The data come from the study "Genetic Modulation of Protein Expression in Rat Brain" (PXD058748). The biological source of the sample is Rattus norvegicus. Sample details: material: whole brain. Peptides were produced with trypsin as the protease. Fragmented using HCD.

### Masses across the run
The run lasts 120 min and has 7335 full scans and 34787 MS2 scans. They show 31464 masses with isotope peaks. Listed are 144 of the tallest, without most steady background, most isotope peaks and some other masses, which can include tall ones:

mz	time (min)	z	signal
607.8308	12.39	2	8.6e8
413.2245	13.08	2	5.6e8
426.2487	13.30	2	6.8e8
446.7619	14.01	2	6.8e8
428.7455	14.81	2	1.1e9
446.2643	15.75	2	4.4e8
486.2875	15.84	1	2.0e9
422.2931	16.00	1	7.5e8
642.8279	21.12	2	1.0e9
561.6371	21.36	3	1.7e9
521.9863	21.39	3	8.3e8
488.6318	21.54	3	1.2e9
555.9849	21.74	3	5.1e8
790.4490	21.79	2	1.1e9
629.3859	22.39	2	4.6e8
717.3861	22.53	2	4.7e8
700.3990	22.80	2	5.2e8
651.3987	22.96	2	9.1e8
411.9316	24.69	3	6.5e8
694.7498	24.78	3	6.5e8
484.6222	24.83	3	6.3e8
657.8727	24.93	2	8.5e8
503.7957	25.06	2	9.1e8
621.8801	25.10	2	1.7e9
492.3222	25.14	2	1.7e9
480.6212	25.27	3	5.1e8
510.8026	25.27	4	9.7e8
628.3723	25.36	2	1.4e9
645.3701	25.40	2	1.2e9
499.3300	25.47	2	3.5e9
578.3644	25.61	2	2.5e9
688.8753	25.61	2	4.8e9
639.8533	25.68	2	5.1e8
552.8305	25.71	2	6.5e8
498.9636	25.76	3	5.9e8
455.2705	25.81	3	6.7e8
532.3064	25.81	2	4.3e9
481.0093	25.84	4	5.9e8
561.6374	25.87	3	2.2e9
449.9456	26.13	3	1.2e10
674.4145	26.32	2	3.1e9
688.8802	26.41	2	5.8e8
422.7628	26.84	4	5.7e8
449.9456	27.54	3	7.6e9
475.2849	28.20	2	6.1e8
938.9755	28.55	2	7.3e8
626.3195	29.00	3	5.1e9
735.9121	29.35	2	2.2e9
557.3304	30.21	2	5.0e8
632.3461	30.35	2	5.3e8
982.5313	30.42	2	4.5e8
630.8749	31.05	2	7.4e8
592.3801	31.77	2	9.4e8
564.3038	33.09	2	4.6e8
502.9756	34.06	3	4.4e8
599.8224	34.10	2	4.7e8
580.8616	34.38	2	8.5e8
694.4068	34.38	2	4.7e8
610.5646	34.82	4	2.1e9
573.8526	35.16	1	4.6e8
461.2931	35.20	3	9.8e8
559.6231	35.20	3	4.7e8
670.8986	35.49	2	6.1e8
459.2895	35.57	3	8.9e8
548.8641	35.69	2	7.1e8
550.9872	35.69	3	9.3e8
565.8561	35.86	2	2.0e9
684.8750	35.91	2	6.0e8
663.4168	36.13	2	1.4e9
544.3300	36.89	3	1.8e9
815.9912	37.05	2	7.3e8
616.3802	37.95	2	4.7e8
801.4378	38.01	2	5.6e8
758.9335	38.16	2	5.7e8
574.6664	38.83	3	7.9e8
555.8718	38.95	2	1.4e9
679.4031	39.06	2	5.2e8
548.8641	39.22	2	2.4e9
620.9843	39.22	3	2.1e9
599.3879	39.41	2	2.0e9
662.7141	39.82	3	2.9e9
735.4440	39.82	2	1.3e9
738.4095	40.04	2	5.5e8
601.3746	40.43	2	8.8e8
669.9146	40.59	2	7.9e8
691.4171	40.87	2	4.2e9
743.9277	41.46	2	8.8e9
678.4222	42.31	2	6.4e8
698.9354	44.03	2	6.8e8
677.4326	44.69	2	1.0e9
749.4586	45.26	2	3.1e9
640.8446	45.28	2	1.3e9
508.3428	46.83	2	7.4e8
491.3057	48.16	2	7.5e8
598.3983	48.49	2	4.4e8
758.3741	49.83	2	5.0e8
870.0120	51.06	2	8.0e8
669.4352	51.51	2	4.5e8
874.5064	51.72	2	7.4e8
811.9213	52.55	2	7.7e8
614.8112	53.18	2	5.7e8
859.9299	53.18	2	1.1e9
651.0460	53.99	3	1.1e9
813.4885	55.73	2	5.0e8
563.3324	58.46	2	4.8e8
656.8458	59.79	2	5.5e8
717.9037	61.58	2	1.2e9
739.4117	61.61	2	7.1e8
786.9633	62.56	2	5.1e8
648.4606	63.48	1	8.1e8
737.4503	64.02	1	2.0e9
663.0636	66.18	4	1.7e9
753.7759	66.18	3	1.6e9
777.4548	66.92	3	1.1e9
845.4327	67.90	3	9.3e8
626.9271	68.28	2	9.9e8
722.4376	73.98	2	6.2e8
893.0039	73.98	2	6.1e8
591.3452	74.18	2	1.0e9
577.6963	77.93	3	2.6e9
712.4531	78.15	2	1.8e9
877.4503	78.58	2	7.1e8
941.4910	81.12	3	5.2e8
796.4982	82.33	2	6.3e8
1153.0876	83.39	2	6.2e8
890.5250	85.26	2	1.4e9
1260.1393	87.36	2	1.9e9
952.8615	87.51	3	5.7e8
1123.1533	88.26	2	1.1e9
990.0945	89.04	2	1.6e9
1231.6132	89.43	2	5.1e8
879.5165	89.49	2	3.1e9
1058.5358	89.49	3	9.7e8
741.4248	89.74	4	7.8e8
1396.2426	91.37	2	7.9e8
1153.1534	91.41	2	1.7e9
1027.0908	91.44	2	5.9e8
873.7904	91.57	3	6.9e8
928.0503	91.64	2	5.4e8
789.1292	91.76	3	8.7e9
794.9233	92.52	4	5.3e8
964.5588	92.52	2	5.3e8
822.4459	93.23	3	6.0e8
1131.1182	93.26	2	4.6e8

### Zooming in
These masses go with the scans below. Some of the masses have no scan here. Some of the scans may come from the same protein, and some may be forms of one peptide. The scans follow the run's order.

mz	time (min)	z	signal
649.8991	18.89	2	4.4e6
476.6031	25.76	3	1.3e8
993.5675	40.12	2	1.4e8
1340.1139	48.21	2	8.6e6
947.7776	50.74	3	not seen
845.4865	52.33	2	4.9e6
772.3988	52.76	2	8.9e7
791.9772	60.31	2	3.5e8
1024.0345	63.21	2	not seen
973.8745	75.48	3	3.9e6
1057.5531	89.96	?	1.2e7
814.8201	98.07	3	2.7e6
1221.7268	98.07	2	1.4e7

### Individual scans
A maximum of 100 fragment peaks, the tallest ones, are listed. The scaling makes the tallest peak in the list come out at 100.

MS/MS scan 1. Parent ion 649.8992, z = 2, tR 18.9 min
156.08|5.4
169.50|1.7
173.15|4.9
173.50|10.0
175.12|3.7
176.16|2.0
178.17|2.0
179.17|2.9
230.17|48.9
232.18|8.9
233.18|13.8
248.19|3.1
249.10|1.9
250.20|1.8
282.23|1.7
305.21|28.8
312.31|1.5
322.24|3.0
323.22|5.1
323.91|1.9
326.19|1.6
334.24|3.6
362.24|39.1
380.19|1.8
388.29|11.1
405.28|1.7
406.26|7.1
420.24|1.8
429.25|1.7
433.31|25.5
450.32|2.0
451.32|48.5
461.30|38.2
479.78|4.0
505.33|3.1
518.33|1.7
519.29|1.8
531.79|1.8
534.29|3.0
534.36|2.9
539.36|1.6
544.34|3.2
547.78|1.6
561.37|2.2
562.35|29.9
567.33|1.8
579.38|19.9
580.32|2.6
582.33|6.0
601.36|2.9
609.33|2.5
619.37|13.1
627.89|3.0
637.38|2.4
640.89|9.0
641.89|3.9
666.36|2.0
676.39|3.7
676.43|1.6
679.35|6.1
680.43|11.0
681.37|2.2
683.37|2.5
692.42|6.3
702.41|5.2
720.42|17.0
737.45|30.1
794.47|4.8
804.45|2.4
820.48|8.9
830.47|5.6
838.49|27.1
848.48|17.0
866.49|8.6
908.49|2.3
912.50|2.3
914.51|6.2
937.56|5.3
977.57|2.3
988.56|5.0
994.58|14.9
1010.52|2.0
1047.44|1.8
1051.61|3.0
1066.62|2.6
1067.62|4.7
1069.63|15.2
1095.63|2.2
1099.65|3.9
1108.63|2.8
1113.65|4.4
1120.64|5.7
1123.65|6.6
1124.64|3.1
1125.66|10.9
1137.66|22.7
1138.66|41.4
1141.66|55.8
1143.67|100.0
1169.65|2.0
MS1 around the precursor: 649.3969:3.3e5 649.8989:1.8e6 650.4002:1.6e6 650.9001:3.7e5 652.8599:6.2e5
Peptide: (+304.21)-GVTGTQK(+304.21)
How sure: 0.99
Source protein: HECT-type E3 ubiquitin transferase (Hecw2, D4ADD3)
Peak annotations: 305.21 cleaved tag, 334.24 a1, 362.24 b1, 433.31 a2, 451.32 y1, 461.30 b2, 534.36 a3, 544.34 b3-H2O, 561.37 y2-H2O, 562.35 b3, 579.38 y2, 601.36 b4-H2O, 619.37 b4, 640.89 prec-H2O^2, 680.43 y3, 692.42 a5, 702.41 b5-H2O, 720.42 b5, 737.45 y4, 820.48 y5-H2O, 830.47 b6-H2O, 838.49 y5, 848.48 b6, 937.56 y6

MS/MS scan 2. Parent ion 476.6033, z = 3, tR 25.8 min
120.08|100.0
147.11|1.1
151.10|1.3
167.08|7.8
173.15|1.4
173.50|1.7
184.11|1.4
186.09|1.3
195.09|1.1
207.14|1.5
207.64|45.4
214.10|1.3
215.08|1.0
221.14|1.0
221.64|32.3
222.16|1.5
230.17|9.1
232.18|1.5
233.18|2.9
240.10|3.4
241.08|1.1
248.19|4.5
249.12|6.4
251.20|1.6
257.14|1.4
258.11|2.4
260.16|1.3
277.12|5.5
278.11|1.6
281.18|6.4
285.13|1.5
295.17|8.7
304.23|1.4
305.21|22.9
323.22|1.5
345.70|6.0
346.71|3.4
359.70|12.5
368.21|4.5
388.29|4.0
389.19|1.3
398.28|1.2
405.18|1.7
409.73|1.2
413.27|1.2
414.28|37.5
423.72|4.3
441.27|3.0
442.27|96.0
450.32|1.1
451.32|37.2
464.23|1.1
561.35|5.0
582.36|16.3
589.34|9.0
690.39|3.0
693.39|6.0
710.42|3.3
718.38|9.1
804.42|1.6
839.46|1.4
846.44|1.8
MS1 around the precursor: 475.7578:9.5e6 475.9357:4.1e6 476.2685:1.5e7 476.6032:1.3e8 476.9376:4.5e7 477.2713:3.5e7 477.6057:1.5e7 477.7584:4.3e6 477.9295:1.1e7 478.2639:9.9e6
Peptide: unidentified

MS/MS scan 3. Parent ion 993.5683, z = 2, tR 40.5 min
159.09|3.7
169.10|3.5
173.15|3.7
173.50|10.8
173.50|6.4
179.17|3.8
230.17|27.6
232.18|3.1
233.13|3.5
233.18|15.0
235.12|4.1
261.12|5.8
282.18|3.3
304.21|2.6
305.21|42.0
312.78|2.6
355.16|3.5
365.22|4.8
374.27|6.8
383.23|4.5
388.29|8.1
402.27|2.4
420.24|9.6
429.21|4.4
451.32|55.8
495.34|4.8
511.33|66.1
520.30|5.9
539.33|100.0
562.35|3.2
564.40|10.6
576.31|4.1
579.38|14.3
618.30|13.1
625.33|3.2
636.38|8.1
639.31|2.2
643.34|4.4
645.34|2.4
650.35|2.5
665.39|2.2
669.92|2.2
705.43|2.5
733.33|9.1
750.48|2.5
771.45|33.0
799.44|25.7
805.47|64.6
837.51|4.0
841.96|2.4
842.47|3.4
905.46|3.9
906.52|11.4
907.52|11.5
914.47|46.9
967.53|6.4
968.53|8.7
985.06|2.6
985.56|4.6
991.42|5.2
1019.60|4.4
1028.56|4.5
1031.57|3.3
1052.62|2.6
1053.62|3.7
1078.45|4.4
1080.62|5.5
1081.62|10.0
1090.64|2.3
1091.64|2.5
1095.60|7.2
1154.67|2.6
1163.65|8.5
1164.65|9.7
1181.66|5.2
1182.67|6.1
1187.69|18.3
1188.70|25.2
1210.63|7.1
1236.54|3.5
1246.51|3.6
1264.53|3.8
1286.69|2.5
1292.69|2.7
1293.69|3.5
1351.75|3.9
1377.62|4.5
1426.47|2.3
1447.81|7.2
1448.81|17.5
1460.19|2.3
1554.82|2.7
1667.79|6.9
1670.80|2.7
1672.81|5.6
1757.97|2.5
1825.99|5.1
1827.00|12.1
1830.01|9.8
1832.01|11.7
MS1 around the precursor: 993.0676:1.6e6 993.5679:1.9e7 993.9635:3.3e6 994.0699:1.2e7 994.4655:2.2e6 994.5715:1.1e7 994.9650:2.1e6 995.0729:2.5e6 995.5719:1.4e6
Peptide: (+304.21)-PHPYPALTPEQK(+304.21)
How sure: 0.99
Source protein: Fructose-bisphosphate aldolase A (Aldoa, P05065)
Peak annotations: 169.10 int(PA), 233.13 int(PY-CO), 235.12 int(HP), 261.12 int(PY), 282.18 int(PAL), 305.21 cleaved tag, 355.16 int(PEQ), 374.27 a1, 383.23 int(PALT), 402.27 b1, 429.21 int(PYPA), 451.32 y1, 511.33 a2, 539.33 b2, 562.35 y2-NH3, 579.38 y2, 636.38 b3, 643.34 int(PYPALT), 771.45 a4, 799.44 b4, 805.47 y4, 906.52 y5, 907.52 y5+i, 967.53 b6, 985.06 prec-NH3^2, 985.56 prec-NH3^2+i, 1019.60 y6, 1052.62 a7, 1080.62 b7, 1090.64 y7, 1091.64 y7+i, 1163.65 b8-H2O, 1164.65 b8-H2O+i, 1181.66 b8, 1182.67 b8+i, 1187.69 y8, 1188.70 y8+i, 1447.81 y10

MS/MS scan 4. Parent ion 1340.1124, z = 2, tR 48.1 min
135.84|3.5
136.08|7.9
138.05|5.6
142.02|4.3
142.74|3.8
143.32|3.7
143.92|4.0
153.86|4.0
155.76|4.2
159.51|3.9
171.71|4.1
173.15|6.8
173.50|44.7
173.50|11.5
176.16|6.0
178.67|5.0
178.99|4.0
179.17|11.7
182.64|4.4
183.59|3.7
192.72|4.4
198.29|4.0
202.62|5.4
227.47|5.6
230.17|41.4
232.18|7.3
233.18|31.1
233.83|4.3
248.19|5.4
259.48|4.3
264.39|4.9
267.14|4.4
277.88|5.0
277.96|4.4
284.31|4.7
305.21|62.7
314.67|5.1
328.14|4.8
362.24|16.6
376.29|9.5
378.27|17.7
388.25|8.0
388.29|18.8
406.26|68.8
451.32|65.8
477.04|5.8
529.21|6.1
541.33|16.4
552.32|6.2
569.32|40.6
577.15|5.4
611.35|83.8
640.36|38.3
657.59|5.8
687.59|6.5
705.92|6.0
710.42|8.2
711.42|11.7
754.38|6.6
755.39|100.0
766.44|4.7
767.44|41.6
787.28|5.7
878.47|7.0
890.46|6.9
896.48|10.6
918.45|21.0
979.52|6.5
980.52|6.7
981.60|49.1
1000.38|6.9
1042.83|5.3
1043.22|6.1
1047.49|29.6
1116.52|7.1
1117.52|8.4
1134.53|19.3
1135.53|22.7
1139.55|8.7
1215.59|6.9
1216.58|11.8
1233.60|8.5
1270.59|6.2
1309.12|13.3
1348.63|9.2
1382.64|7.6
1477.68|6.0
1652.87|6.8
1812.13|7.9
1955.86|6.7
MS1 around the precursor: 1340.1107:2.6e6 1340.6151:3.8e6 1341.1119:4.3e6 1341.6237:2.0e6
Peptide: (+304.21)-TYADYESVNEC(+57.02)M(+15.99)EGVC(+57.02)K(+304.21)
How sure: 0.99
Source protein: Enhancer of rudimentary homolog (Erh, A0A8I6GLN9)
Peak annotations: 136.08 immonium Y, 305.21 cleaved tag, 378.27 a1, 406.26 b1, 451.32 y1, 541.33 a2, 569.32 b2, 611.35 y2, 640.36 b3, 710.42 y3, 755.39 b4, 767.44 y4, 878.47 y5-H2O, 890.46 a5, 896.48 y5, 918.45 b5, 979.52 y6-CH4SO, 980.52 y6-CH4SO+i, 1047.49 b6, 1116.52 b7-H2O, 1117.52 b7-H2O+i, 1134.53 b7, 1135.53 b7+i, 1139.55 y7-CH4SO, 1215.59 b8-H2O, 1233.60 b8, 1382.64 y9-CH4SO

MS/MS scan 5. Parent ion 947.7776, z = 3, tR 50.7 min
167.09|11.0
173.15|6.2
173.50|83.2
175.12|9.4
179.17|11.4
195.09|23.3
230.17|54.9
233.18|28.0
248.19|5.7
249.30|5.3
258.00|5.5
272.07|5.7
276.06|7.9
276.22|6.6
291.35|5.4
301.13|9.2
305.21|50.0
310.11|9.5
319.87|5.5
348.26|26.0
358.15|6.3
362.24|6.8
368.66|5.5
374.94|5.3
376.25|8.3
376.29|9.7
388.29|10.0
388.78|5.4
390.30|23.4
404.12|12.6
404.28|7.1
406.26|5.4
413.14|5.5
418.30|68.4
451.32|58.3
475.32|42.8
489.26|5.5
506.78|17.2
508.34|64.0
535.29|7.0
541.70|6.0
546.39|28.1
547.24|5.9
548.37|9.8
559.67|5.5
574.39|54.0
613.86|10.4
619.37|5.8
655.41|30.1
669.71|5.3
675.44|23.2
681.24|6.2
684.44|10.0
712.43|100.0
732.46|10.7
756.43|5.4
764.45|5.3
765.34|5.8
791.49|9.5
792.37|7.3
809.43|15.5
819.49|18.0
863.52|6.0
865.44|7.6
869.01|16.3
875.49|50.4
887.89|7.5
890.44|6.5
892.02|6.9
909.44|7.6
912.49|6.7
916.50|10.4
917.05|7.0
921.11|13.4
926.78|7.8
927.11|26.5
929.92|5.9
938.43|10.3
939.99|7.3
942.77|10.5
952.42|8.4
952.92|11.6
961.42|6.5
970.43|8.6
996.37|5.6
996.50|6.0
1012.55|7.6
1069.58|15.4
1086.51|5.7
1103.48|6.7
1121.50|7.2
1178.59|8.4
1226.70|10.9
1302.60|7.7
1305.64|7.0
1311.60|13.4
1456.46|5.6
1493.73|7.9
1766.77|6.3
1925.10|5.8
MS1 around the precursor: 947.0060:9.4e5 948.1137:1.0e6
Peptide: (+304.21)-LGVTGSM(+15.99)C(+57.02)DQC(+57.02)QDGHYGFGK(+304.21)
How sure: 0.99
Source protein: Multiple epidermal growth factor-like domains protein 9 (Megf9, A6J807)
Peak annotations: 167.09 int(GH-CO), 195.09 int(GH), 276.06 int(C(+57.02)D), 301.13 int(HY), 305.21 cleaved tag, 310.11 int(DGH), 358.15 int(GHY), 390.30 a1, 404.12 int(C(+57.02)DQ), 418.30 b1, 451.32 y1, 475.32 b2, 506.78 y6^2, 508.34 y2, 535.29 y7^2, 546.39 a3, 574.39 b3, 655.41 y3, 675.44 b4, 712.43 y4, 732.46 b5, 791.49 a6, 792.37 y11-NH3^2, 819.49 b6, 875.49 y5, 1012.55 y6, 1069.58 y7, 1305.64 b10-CH4SO

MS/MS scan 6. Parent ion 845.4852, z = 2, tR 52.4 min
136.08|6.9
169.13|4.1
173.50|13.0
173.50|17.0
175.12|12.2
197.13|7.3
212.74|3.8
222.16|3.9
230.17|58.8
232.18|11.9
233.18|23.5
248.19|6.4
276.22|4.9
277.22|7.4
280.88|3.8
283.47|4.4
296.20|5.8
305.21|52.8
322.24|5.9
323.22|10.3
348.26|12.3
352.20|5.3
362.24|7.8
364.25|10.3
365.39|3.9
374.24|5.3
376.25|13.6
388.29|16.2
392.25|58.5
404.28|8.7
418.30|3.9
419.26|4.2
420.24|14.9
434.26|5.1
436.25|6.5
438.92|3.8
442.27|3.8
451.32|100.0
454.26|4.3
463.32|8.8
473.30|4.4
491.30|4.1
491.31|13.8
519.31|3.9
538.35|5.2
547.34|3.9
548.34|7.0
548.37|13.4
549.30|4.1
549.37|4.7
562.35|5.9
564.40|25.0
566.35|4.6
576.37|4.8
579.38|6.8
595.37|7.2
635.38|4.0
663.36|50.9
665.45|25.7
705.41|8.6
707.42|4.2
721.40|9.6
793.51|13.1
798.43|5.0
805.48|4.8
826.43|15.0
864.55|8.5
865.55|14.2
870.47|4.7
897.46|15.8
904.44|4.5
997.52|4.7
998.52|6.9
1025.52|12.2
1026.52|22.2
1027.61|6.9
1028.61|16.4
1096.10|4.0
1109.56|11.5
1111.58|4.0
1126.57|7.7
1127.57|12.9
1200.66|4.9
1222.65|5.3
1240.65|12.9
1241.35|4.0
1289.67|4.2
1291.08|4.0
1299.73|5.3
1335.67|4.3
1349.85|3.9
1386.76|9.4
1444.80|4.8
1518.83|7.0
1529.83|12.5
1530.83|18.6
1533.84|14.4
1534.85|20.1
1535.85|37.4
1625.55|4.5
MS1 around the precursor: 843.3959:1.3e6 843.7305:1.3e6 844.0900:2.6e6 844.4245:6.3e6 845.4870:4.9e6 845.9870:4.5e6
Peptide: (+304.21)-SVGDYAQTLK(+304.21)
How sure: 0.99
Source protein: Transmembrane protein 209 (Tmem209, Q68FR5)
Peak annotations: 136.08 immonium Y, 305.21 cleaved tag, 364.25 a1, 392.25 b1, 451.32 y1, 463.32 a2, 473.30 b2-H2O, 491.31 b2, 548.34 b3, 564.40 y2, 663.36 b4, 665.45 y3, 793.51 y4, 798.43 a5, 826.43 b5, 864.55 y5, 897.46 b6, 1025.52 b7, 1027.61 y6, 1126.57 b8

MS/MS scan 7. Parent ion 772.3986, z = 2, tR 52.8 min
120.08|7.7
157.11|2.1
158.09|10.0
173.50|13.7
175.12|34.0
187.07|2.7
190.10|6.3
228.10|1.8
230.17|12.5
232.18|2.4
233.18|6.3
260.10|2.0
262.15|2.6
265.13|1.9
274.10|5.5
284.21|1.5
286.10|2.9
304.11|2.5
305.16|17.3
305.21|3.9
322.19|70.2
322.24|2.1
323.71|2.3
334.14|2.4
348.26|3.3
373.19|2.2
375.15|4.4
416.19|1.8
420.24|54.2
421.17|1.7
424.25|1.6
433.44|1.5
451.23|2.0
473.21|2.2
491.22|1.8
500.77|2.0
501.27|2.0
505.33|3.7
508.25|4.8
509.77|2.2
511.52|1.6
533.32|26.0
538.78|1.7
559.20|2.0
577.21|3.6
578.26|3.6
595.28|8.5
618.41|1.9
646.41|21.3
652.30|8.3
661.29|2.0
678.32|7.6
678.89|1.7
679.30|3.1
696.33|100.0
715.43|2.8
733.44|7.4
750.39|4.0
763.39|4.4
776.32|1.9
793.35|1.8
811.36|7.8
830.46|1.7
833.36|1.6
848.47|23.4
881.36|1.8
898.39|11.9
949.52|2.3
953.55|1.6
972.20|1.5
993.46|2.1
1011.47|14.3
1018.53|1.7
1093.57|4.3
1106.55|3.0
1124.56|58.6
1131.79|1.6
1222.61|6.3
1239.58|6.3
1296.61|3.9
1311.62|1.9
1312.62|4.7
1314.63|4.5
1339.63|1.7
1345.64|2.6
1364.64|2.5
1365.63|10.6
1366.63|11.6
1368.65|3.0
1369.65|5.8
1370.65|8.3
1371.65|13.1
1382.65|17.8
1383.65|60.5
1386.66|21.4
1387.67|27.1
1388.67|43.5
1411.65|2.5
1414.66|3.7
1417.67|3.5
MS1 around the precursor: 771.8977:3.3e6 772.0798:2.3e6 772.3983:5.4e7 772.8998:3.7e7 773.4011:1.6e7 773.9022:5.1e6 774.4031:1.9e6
Peptide: (+304.21)-DIISDTSGEFR
How sure: 0.99
Source protein: Annexin A2 (Anxa2, Q07936)
Peak annotations: 120.08 immonium F, 157.11 y1-H2O, 158.09 y1-NH3, 175.12 y1, 187.07 int(GE), 274.10 int(SGE), 286.10 int(SDT-H2O), 304.11 int(SDT), 305.16 y2-NH3, 305.21 cleaved tag, 322.19 y2, 334.14 int(GEF), 375.15 int(TSGE), 420.24 b1, 421.17 int(SGEF), 451.23 y3, 491.22 y4-NH3, 505.33 a2, 508.25 y4, 533.32 b2, 578.26 y5-NH3, 595.28 y5, 618.41 a3, 646.41 b3, 678.32 y6-H2O, 679.30 y6-NH3, 696.33 y6, 715.43 b4-H2O, 733.44 b4, 763.39 prec-H2O^2, 793.35 y7-H2O, 811.36 y7, 830.46 b5-H2O, 848.47 b5, 881.36 y8-NH3, 898.39 y8, 949.52 b6, 993.46 y9-H2O, 1011.47 y9, 1018.53 b7-H2O, 1093.57 b8, 1106.55 y10-H2O, 1124.56 y10, 1222.61 b9

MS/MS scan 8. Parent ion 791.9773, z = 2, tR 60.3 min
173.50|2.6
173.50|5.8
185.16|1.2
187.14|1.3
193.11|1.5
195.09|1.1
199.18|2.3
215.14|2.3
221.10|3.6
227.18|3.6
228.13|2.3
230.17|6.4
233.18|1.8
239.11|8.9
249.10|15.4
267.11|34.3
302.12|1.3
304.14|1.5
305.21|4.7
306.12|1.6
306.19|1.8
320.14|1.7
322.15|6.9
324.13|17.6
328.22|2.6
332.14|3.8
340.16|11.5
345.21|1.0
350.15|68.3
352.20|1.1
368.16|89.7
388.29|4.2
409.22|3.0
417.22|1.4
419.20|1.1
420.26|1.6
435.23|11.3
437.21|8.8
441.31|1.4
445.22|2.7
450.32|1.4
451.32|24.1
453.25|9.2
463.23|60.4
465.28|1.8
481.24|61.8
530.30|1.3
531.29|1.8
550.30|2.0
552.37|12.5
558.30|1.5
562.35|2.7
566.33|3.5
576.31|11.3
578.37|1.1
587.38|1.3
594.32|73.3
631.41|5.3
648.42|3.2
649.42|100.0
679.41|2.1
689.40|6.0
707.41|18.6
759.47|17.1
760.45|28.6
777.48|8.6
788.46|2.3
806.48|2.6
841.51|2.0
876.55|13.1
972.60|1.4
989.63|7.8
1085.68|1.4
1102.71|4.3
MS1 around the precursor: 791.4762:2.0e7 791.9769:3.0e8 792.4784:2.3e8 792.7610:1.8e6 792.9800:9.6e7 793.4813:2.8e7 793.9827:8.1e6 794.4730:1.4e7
Peptide: (+42.01)-SHTILLVQPTK(+304.21)
How sure: 0.99
Source protein: Enhancer of rudimentary homolog (Erh, A0A8I6GLN9)
Peak annotations: 187.14 int(TI-CO), 199.18 int(IL-CO), 215.14 int(TI), 227.18 int(IL), 228.13 int(VQ), 239.11 a2, 249.10 b2-H2O, 267.11 b2, 305.21 cleaved tag, 328.22 int(TIL), 340.16 a3, 350.15 b3-H2O, 352.20 int(HTI), 368.16 b3, 441.31 int(TILL), 451.32 y1, 453.25 a4, 463.23 b4-H2O, 465.28 int(HTIL), 481.24 b4, 552.37 y2, 558.30 b10-NH3^2, 566.33 a5, 576.31 b5-H2O, 594.32 b5, 631.41 y3-H2O, 649.42 y3, 679.41 a6, 689.40 b6-H2O, 707.41 b6, 759.47 y4-H2O, 760.45 y4-NH3, 777.48 y4, 788.46 b7-H2O, 806.48 b7, 876.55 y5, 972.60 y6-NH3, 989.63 y6, 1085.68 y7-NH3, 1102.71 y7

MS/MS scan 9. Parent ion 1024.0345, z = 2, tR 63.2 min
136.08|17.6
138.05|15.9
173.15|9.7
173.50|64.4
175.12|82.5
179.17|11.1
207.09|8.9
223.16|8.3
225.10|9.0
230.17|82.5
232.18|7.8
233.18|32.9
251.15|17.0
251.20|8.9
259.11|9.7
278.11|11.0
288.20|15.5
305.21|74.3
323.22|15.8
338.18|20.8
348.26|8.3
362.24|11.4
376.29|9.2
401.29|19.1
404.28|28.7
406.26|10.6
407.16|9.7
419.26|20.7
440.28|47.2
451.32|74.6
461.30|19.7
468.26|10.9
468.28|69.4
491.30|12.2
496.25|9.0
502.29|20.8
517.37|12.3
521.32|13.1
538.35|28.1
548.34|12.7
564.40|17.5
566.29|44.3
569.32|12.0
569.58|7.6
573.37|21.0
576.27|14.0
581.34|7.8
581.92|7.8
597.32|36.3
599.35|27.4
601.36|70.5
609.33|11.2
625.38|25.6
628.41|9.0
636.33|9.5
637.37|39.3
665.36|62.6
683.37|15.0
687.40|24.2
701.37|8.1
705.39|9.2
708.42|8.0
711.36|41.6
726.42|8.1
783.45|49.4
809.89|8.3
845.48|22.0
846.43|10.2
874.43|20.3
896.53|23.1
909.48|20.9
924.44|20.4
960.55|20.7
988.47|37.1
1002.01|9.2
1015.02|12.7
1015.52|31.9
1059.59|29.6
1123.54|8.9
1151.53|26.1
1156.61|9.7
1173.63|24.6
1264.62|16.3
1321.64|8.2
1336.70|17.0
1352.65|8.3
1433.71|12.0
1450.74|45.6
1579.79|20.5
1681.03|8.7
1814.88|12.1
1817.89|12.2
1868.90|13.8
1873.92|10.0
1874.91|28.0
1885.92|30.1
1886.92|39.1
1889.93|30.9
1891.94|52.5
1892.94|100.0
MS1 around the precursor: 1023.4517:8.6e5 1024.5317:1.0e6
Peptide: (+304.21)-YENYNYLGTSHLLR
How sure: 0.99
Source protein: Cytochrome b-c1 complex subunit 2, mitochondrial (Uqcrc2, P32551)
Peak annotations: 136.08 immonium Y, 175.12 y1, 288.20 y2, 305.21 cleaved tag, 338.18 int(SHL), 401.29 y3, 407.16 int(ENY), 440.28 a1, 468.28 b1, 521.32 y4-NH3, 538.35 y4, 569.32 a2, 597.32 b2, 625.38 y5, 683.37 a3, 708.42 y6-H2O, 711.36 b3, 726.42 y6, 783.45 y7, 846.43 a4, 874.43 b4, 896.53 y8, 988.47 b5, 1015.02 prec-H2O^2, 1015.52 prec-NH3^2, 1059.59 y9, 1123.54 a6, 1151.53 b6, 1156.61 y10-NH3, 1173.63 y10, 1264.62 b7, 1321.64 b8, 1336.70 y11, 1433.71 y12-NH3, 1450.74 y12, 1579.79 y13

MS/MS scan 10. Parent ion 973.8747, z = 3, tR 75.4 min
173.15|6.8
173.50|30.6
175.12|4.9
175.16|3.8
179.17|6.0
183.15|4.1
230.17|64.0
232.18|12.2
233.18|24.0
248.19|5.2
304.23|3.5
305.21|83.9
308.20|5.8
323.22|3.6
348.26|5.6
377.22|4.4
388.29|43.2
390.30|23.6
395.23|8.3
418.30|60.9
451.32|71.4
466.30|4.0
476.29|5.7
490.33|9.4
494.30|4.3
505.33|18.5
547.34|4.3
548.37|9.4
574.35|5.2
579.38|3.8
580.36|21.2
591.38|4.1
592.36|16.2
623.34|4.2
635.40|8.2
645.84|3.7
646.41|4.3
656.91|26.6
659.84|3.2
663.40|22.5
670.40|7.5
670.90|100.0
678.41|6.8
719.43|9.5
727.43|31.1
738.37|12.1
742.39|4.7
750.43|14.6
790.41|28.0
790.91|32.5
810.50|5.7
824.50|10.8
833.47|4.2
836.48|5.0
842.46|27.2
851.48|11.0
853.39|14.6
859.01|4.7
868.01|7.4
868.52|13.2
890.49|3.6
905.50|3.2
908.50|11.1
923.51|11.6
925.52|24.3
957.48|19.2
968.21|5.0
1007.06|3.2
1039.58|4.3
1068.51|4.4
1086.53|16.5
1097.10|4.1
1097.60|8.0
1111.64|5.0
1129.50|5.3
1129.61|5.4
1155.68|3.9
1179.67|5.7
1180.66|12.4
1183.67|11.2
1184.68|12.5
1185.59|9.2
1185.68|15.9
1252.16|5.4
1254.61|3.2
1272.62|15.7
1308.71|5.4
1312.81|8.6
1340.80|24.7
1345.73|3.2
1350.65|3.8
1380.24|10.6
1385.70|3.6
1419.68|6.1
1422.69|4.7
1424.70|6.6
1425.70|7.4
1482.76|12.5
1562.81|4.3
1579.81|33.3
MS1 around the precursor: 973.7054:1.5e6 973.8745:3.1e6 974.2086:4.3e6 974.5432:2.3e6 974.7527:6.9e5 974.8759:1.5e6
Peptide: (+304.21)-LSSASTGK(+304.21)PPLSVEDDFEK(+304.21)
How sure: 0.99
Source protein: C3H1-type domain-containing protein (Zc3h11a, A0ABK0LL44)
Peak annotations: 305.21 cleaved tag, 308.20 int(PPL), 390.30 a1, 395.23 int(PPLS), 418.30 b1, 451.32 y1, 490.33 int(GK(+304.21)), 494.30 int(PPLSV), 505.33 b2, 574.35 b3-H2O, 580.36 y2, 591.38 int(TGK(+304.21)), 592.36 b3, 623.34 int(PPLSVE), 635.40 a4, 663.40 b4, 670.90 b8^2, 678.41 int(STGK(+304.21)), 719.43 b9^2, 727.43 y3, 750.43 b5, 790.41 y11^2, 790.91 y11^2+i, 824.50 b11^2, 833.47 b6-H2O, 842.46 y4, 851.48 b6, 859.01 b12-H2O^2, 868.01 b12^2, 868.52 b12^2+i, 890.49 b7-H2O, 908.50 b7, 957.48 y5, 968.21 prec-NH3^3, 1039.58 b15^2, 1068.51 y6-H2O, 1086.53 y6, 1097.10 b16^2, 1097.60 b16^2+i, 1185.59 y7, 1254.61 y8-H2O, 1272.62 y8, 1312.81 a8, 1340.80 b8, 1385.70 y9, 1482.76 y10, 1579.81 y11

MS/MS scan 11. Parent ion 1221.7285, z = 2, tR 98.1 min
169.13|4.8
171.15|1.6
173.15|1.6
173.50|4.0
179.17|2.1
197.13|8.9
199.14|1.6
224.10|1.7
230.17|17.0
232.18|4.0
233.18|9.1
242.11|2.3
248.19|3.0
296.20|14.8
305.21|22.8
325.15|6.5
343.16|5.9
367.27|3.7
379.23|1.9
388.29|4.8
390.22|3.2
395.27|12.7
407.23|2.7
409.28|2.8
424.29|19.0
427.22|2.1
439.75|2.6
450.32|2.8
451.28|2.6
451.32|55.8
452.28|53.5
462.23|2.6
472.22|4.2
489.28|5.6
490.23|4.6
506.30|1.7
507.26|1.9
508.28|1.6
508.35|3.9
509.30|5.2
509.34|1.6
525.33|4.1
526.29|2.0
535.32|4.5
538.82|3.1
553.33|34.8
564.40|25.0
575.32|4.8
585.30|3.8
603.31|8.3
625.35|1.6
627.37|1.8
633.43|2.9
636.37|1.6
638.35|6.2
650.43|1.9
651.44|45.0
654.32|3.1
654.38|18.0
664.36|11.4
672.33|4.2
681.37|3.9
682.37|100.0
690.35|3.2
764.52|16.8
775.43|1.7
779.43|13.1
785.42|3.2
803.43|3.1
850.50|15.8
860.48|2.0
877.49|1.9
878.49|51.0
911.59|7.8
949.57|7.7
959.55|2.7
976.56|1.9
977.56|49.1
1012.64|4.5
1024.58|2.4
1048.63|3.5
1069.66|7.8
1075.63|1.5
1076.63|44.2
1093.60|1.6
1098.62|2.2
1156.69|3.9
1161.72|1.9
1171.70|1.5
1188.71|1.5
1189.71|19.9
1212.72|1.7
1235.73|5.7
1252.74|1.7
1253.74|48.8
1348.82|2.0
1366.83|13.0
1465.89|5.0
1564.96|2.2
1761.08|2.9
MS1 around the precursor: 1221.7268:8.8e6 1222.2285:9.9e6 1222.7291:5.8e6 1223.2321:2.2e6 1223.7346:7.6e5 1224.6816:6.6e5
Peptide: (+304.21)-FTEPVVVLPSGTFLSLK(+304.21)
How sure: 0.99
Source protein: Syntaxin binding protein 5L (Stxbp5l, D3ZU84)
Peak annotations: 169.13 int(PV-CO), 171.15 int(VV-CO), 197.13 int(PV), 199.14 int(VV), 224.10 int(PSG-H2O), 242.11 int(PSG), 296.20 int(PVV), 305.21 cleaved tag, 343.16 int(PSGT), 395.27 int(PVVV), 409.28 int(VVLP), 424.29 a1, 427.22 int(TEPV), 451.32 y1, 452.28 b1, 490.23 int(PSGTF), 508.35 int(PVVVL), 525.33 a2, 535.32 b2-H2O, 553.33 b2, 564.40 y2, 603.31 int(PSGTFL), 627.37 y9^2, 633.43 y3-H2O, 651.44 y3, 654.38 a3, 664.36 b3-H2O, 682.37 b3, 764.52 y4, 779.43 b4, 850.50 a5, 860.48 b5-H2O, 878.49 b5, 911.59 y5, 949.57 a6, 959.55 b6-H2O, 977.56 b6, 1012.64 y6, 1048.63 a7, 1069.66 y7, 1076.63 b7, 1156.69 y8, 1161.72 a8, 1171.70 b8-H2O, 1189.71 b8, 1212.72 prec-H2O^2, 1235.73 y9-H2O, 1253.74 y9, 1348.82 y10-H2O, 1366.83 y10, 1465.89 y11, 1564.96 y12, 1761.08 y14

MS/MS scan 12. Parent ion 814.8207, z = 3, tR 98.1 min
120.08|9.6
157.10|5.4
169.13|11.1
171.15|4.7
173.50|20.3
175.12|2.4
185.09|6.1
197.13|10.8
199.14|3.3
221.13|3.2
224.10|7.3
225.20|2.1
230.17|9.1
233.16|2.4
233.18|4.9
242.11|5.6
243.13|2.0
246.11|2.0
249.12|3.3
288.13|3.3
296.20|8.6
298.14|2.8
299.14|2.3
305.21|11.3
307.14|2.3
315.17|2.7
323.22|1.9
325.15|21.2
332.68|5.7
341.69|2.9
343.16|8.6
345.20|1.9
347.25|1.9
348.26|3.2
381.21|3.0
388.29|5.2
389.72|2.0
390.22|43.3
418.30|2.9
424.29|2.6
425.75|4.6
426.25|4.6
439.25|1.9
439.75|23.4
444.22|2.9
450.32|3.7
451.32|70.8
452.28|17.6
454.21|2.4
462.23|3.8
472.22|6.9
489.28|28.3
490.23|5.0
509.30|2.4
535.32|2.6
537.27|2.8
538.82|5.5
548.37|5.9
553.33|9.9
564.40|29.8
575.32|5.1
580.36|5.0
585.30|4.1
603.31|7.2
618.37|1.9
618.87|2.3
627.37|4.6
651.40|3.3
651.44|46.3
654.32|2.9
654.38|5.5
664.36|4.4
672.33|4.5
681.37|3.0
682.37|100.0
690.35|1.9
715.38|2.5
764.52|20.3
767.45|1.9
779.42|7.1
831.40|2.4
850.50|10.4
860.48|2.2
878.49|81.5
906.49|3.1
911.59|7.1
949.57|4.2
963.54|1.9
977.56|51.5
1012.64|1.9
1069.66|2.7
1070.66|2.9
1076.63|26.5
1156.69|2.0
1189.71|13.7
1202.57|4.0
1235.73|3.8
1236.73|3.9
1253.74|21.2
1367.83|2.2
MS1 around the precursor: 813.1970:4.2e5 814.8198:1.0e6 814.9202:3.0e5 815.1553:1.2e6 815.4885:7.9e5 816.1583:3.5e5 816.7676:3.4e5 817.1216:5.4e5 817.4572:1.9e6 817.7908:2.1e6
Same neutral mass as scan 11, in a different charge state and at about the same time. Shared peaks include that scan's y3, y4, y5, y6, y7, y8, y9 and y9^2.
Peptide: (+304.21)-FTEPVVVLPSGTFLSLK(+304.21)
How sure: 0.99
Source protein: Syntaxin binding protein 5L (Stxbp5l, D3ZU84)
Peak annotations: 120.08 immonium F, 157.10 int(PS-CO), 169.13 int(PV-CO), 171.15 int(VV-CO), 185.09 int(PS), 197.13 int(PV), 199.14 int(VV), 221.13 int(TF-CO), 224.10 int(PSG-H2O), 242.11 int(PSG), 246.11 int(SGT), 249.12 int(TF), 296.20 int(PVV), 305.21 cleaved tag, 343.16 int(PSGT), 424.29 a1, 451.32 y1, 452.28 b1, 490.23 int(PSGTF), 535.32 b2-H2O, 553.33 b2, 564.40 y2, 603.31 int(PSGTFL), 618.37 y9-H2O^2, 618.87 y9-H2O^2+i, 627.37 y9^2, 651.44 y3, 654.38 a3, 664.36 b3-H2O, 682.37 b3, 764.52 y4, 779.42 b4, 850.50 a5, 860.48 b5-H2O, 878.49 b5, 911.59 y5, 949.57 a6, 977.56 b6, 1012.64 y6, 1069.66 y7, 1070.66 y7+i, 1076.63 b7, 1156.69 y8, 1189.71 b8, 1235.73 y9-H2O, 1236.73 y9-H2O+i, 1253.74 y9

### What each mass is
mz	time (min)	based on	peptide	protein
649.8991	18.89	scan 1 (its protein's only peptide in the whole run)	(+304.21)-GVTGTQK(+304.21)	Hecw2 (rests on one peptide)
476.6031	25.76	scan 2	unassigned	-
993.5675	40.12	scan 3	(+304.21)-PHPYPALTPEQK(+304.21)	Aldoa
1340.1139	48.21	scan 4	(+304.21)-TYADYESVNEC(+57.02)M(+15.99)EGVC(+57.02)K(+304.21)	Erh
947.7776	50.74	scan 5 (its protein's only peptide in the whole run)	(+304.21)-LGVTGSM(+15.99)C(+57.02)DQC(+57.02)QDGHYGFGK(+304.21)	Megf9 (rests on one peptide)
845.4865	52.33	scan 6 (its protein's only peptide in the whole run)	(+304.21)-SVGDYAQTLK(+304.21)	Tmem209 (rests on one peptide)
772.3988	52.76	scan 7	(+304.21)-DIISDTSGEFR	Anxa2
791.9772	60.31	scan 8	(+42.01)-SHTILLVQPTK(+304.21)	Erh
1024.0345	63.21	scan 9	(+304.21)-YENYNYLGTSHLLR	Uqcrc2
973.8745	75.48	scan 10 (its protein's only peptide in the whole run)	(+304.21)-LSSASTGK(+304.21)PPLSVEDDFEK(+304.21)	Zc3h11a (rests on one peptide)
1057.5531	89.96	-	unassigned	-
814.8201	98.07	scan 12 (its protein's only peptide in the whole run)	(+304.21)-FTEPVVVLPSGTFLSLK(+304.21)	Stxbp5l (rests on one peptide)
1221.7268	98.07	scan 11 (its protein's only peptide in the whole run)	(+304.21)-FTEPVVVLPSGTFLSLK(+304.21)	Stxbp5l (rests on one peptide)

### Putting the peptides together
- Scans 4 and 8: 2 peptides of Enhancer of rudimentary homolog (Erh, A0A8I6GLN9). These scans cover residues 21-31 and 37-53 of its 123 residues.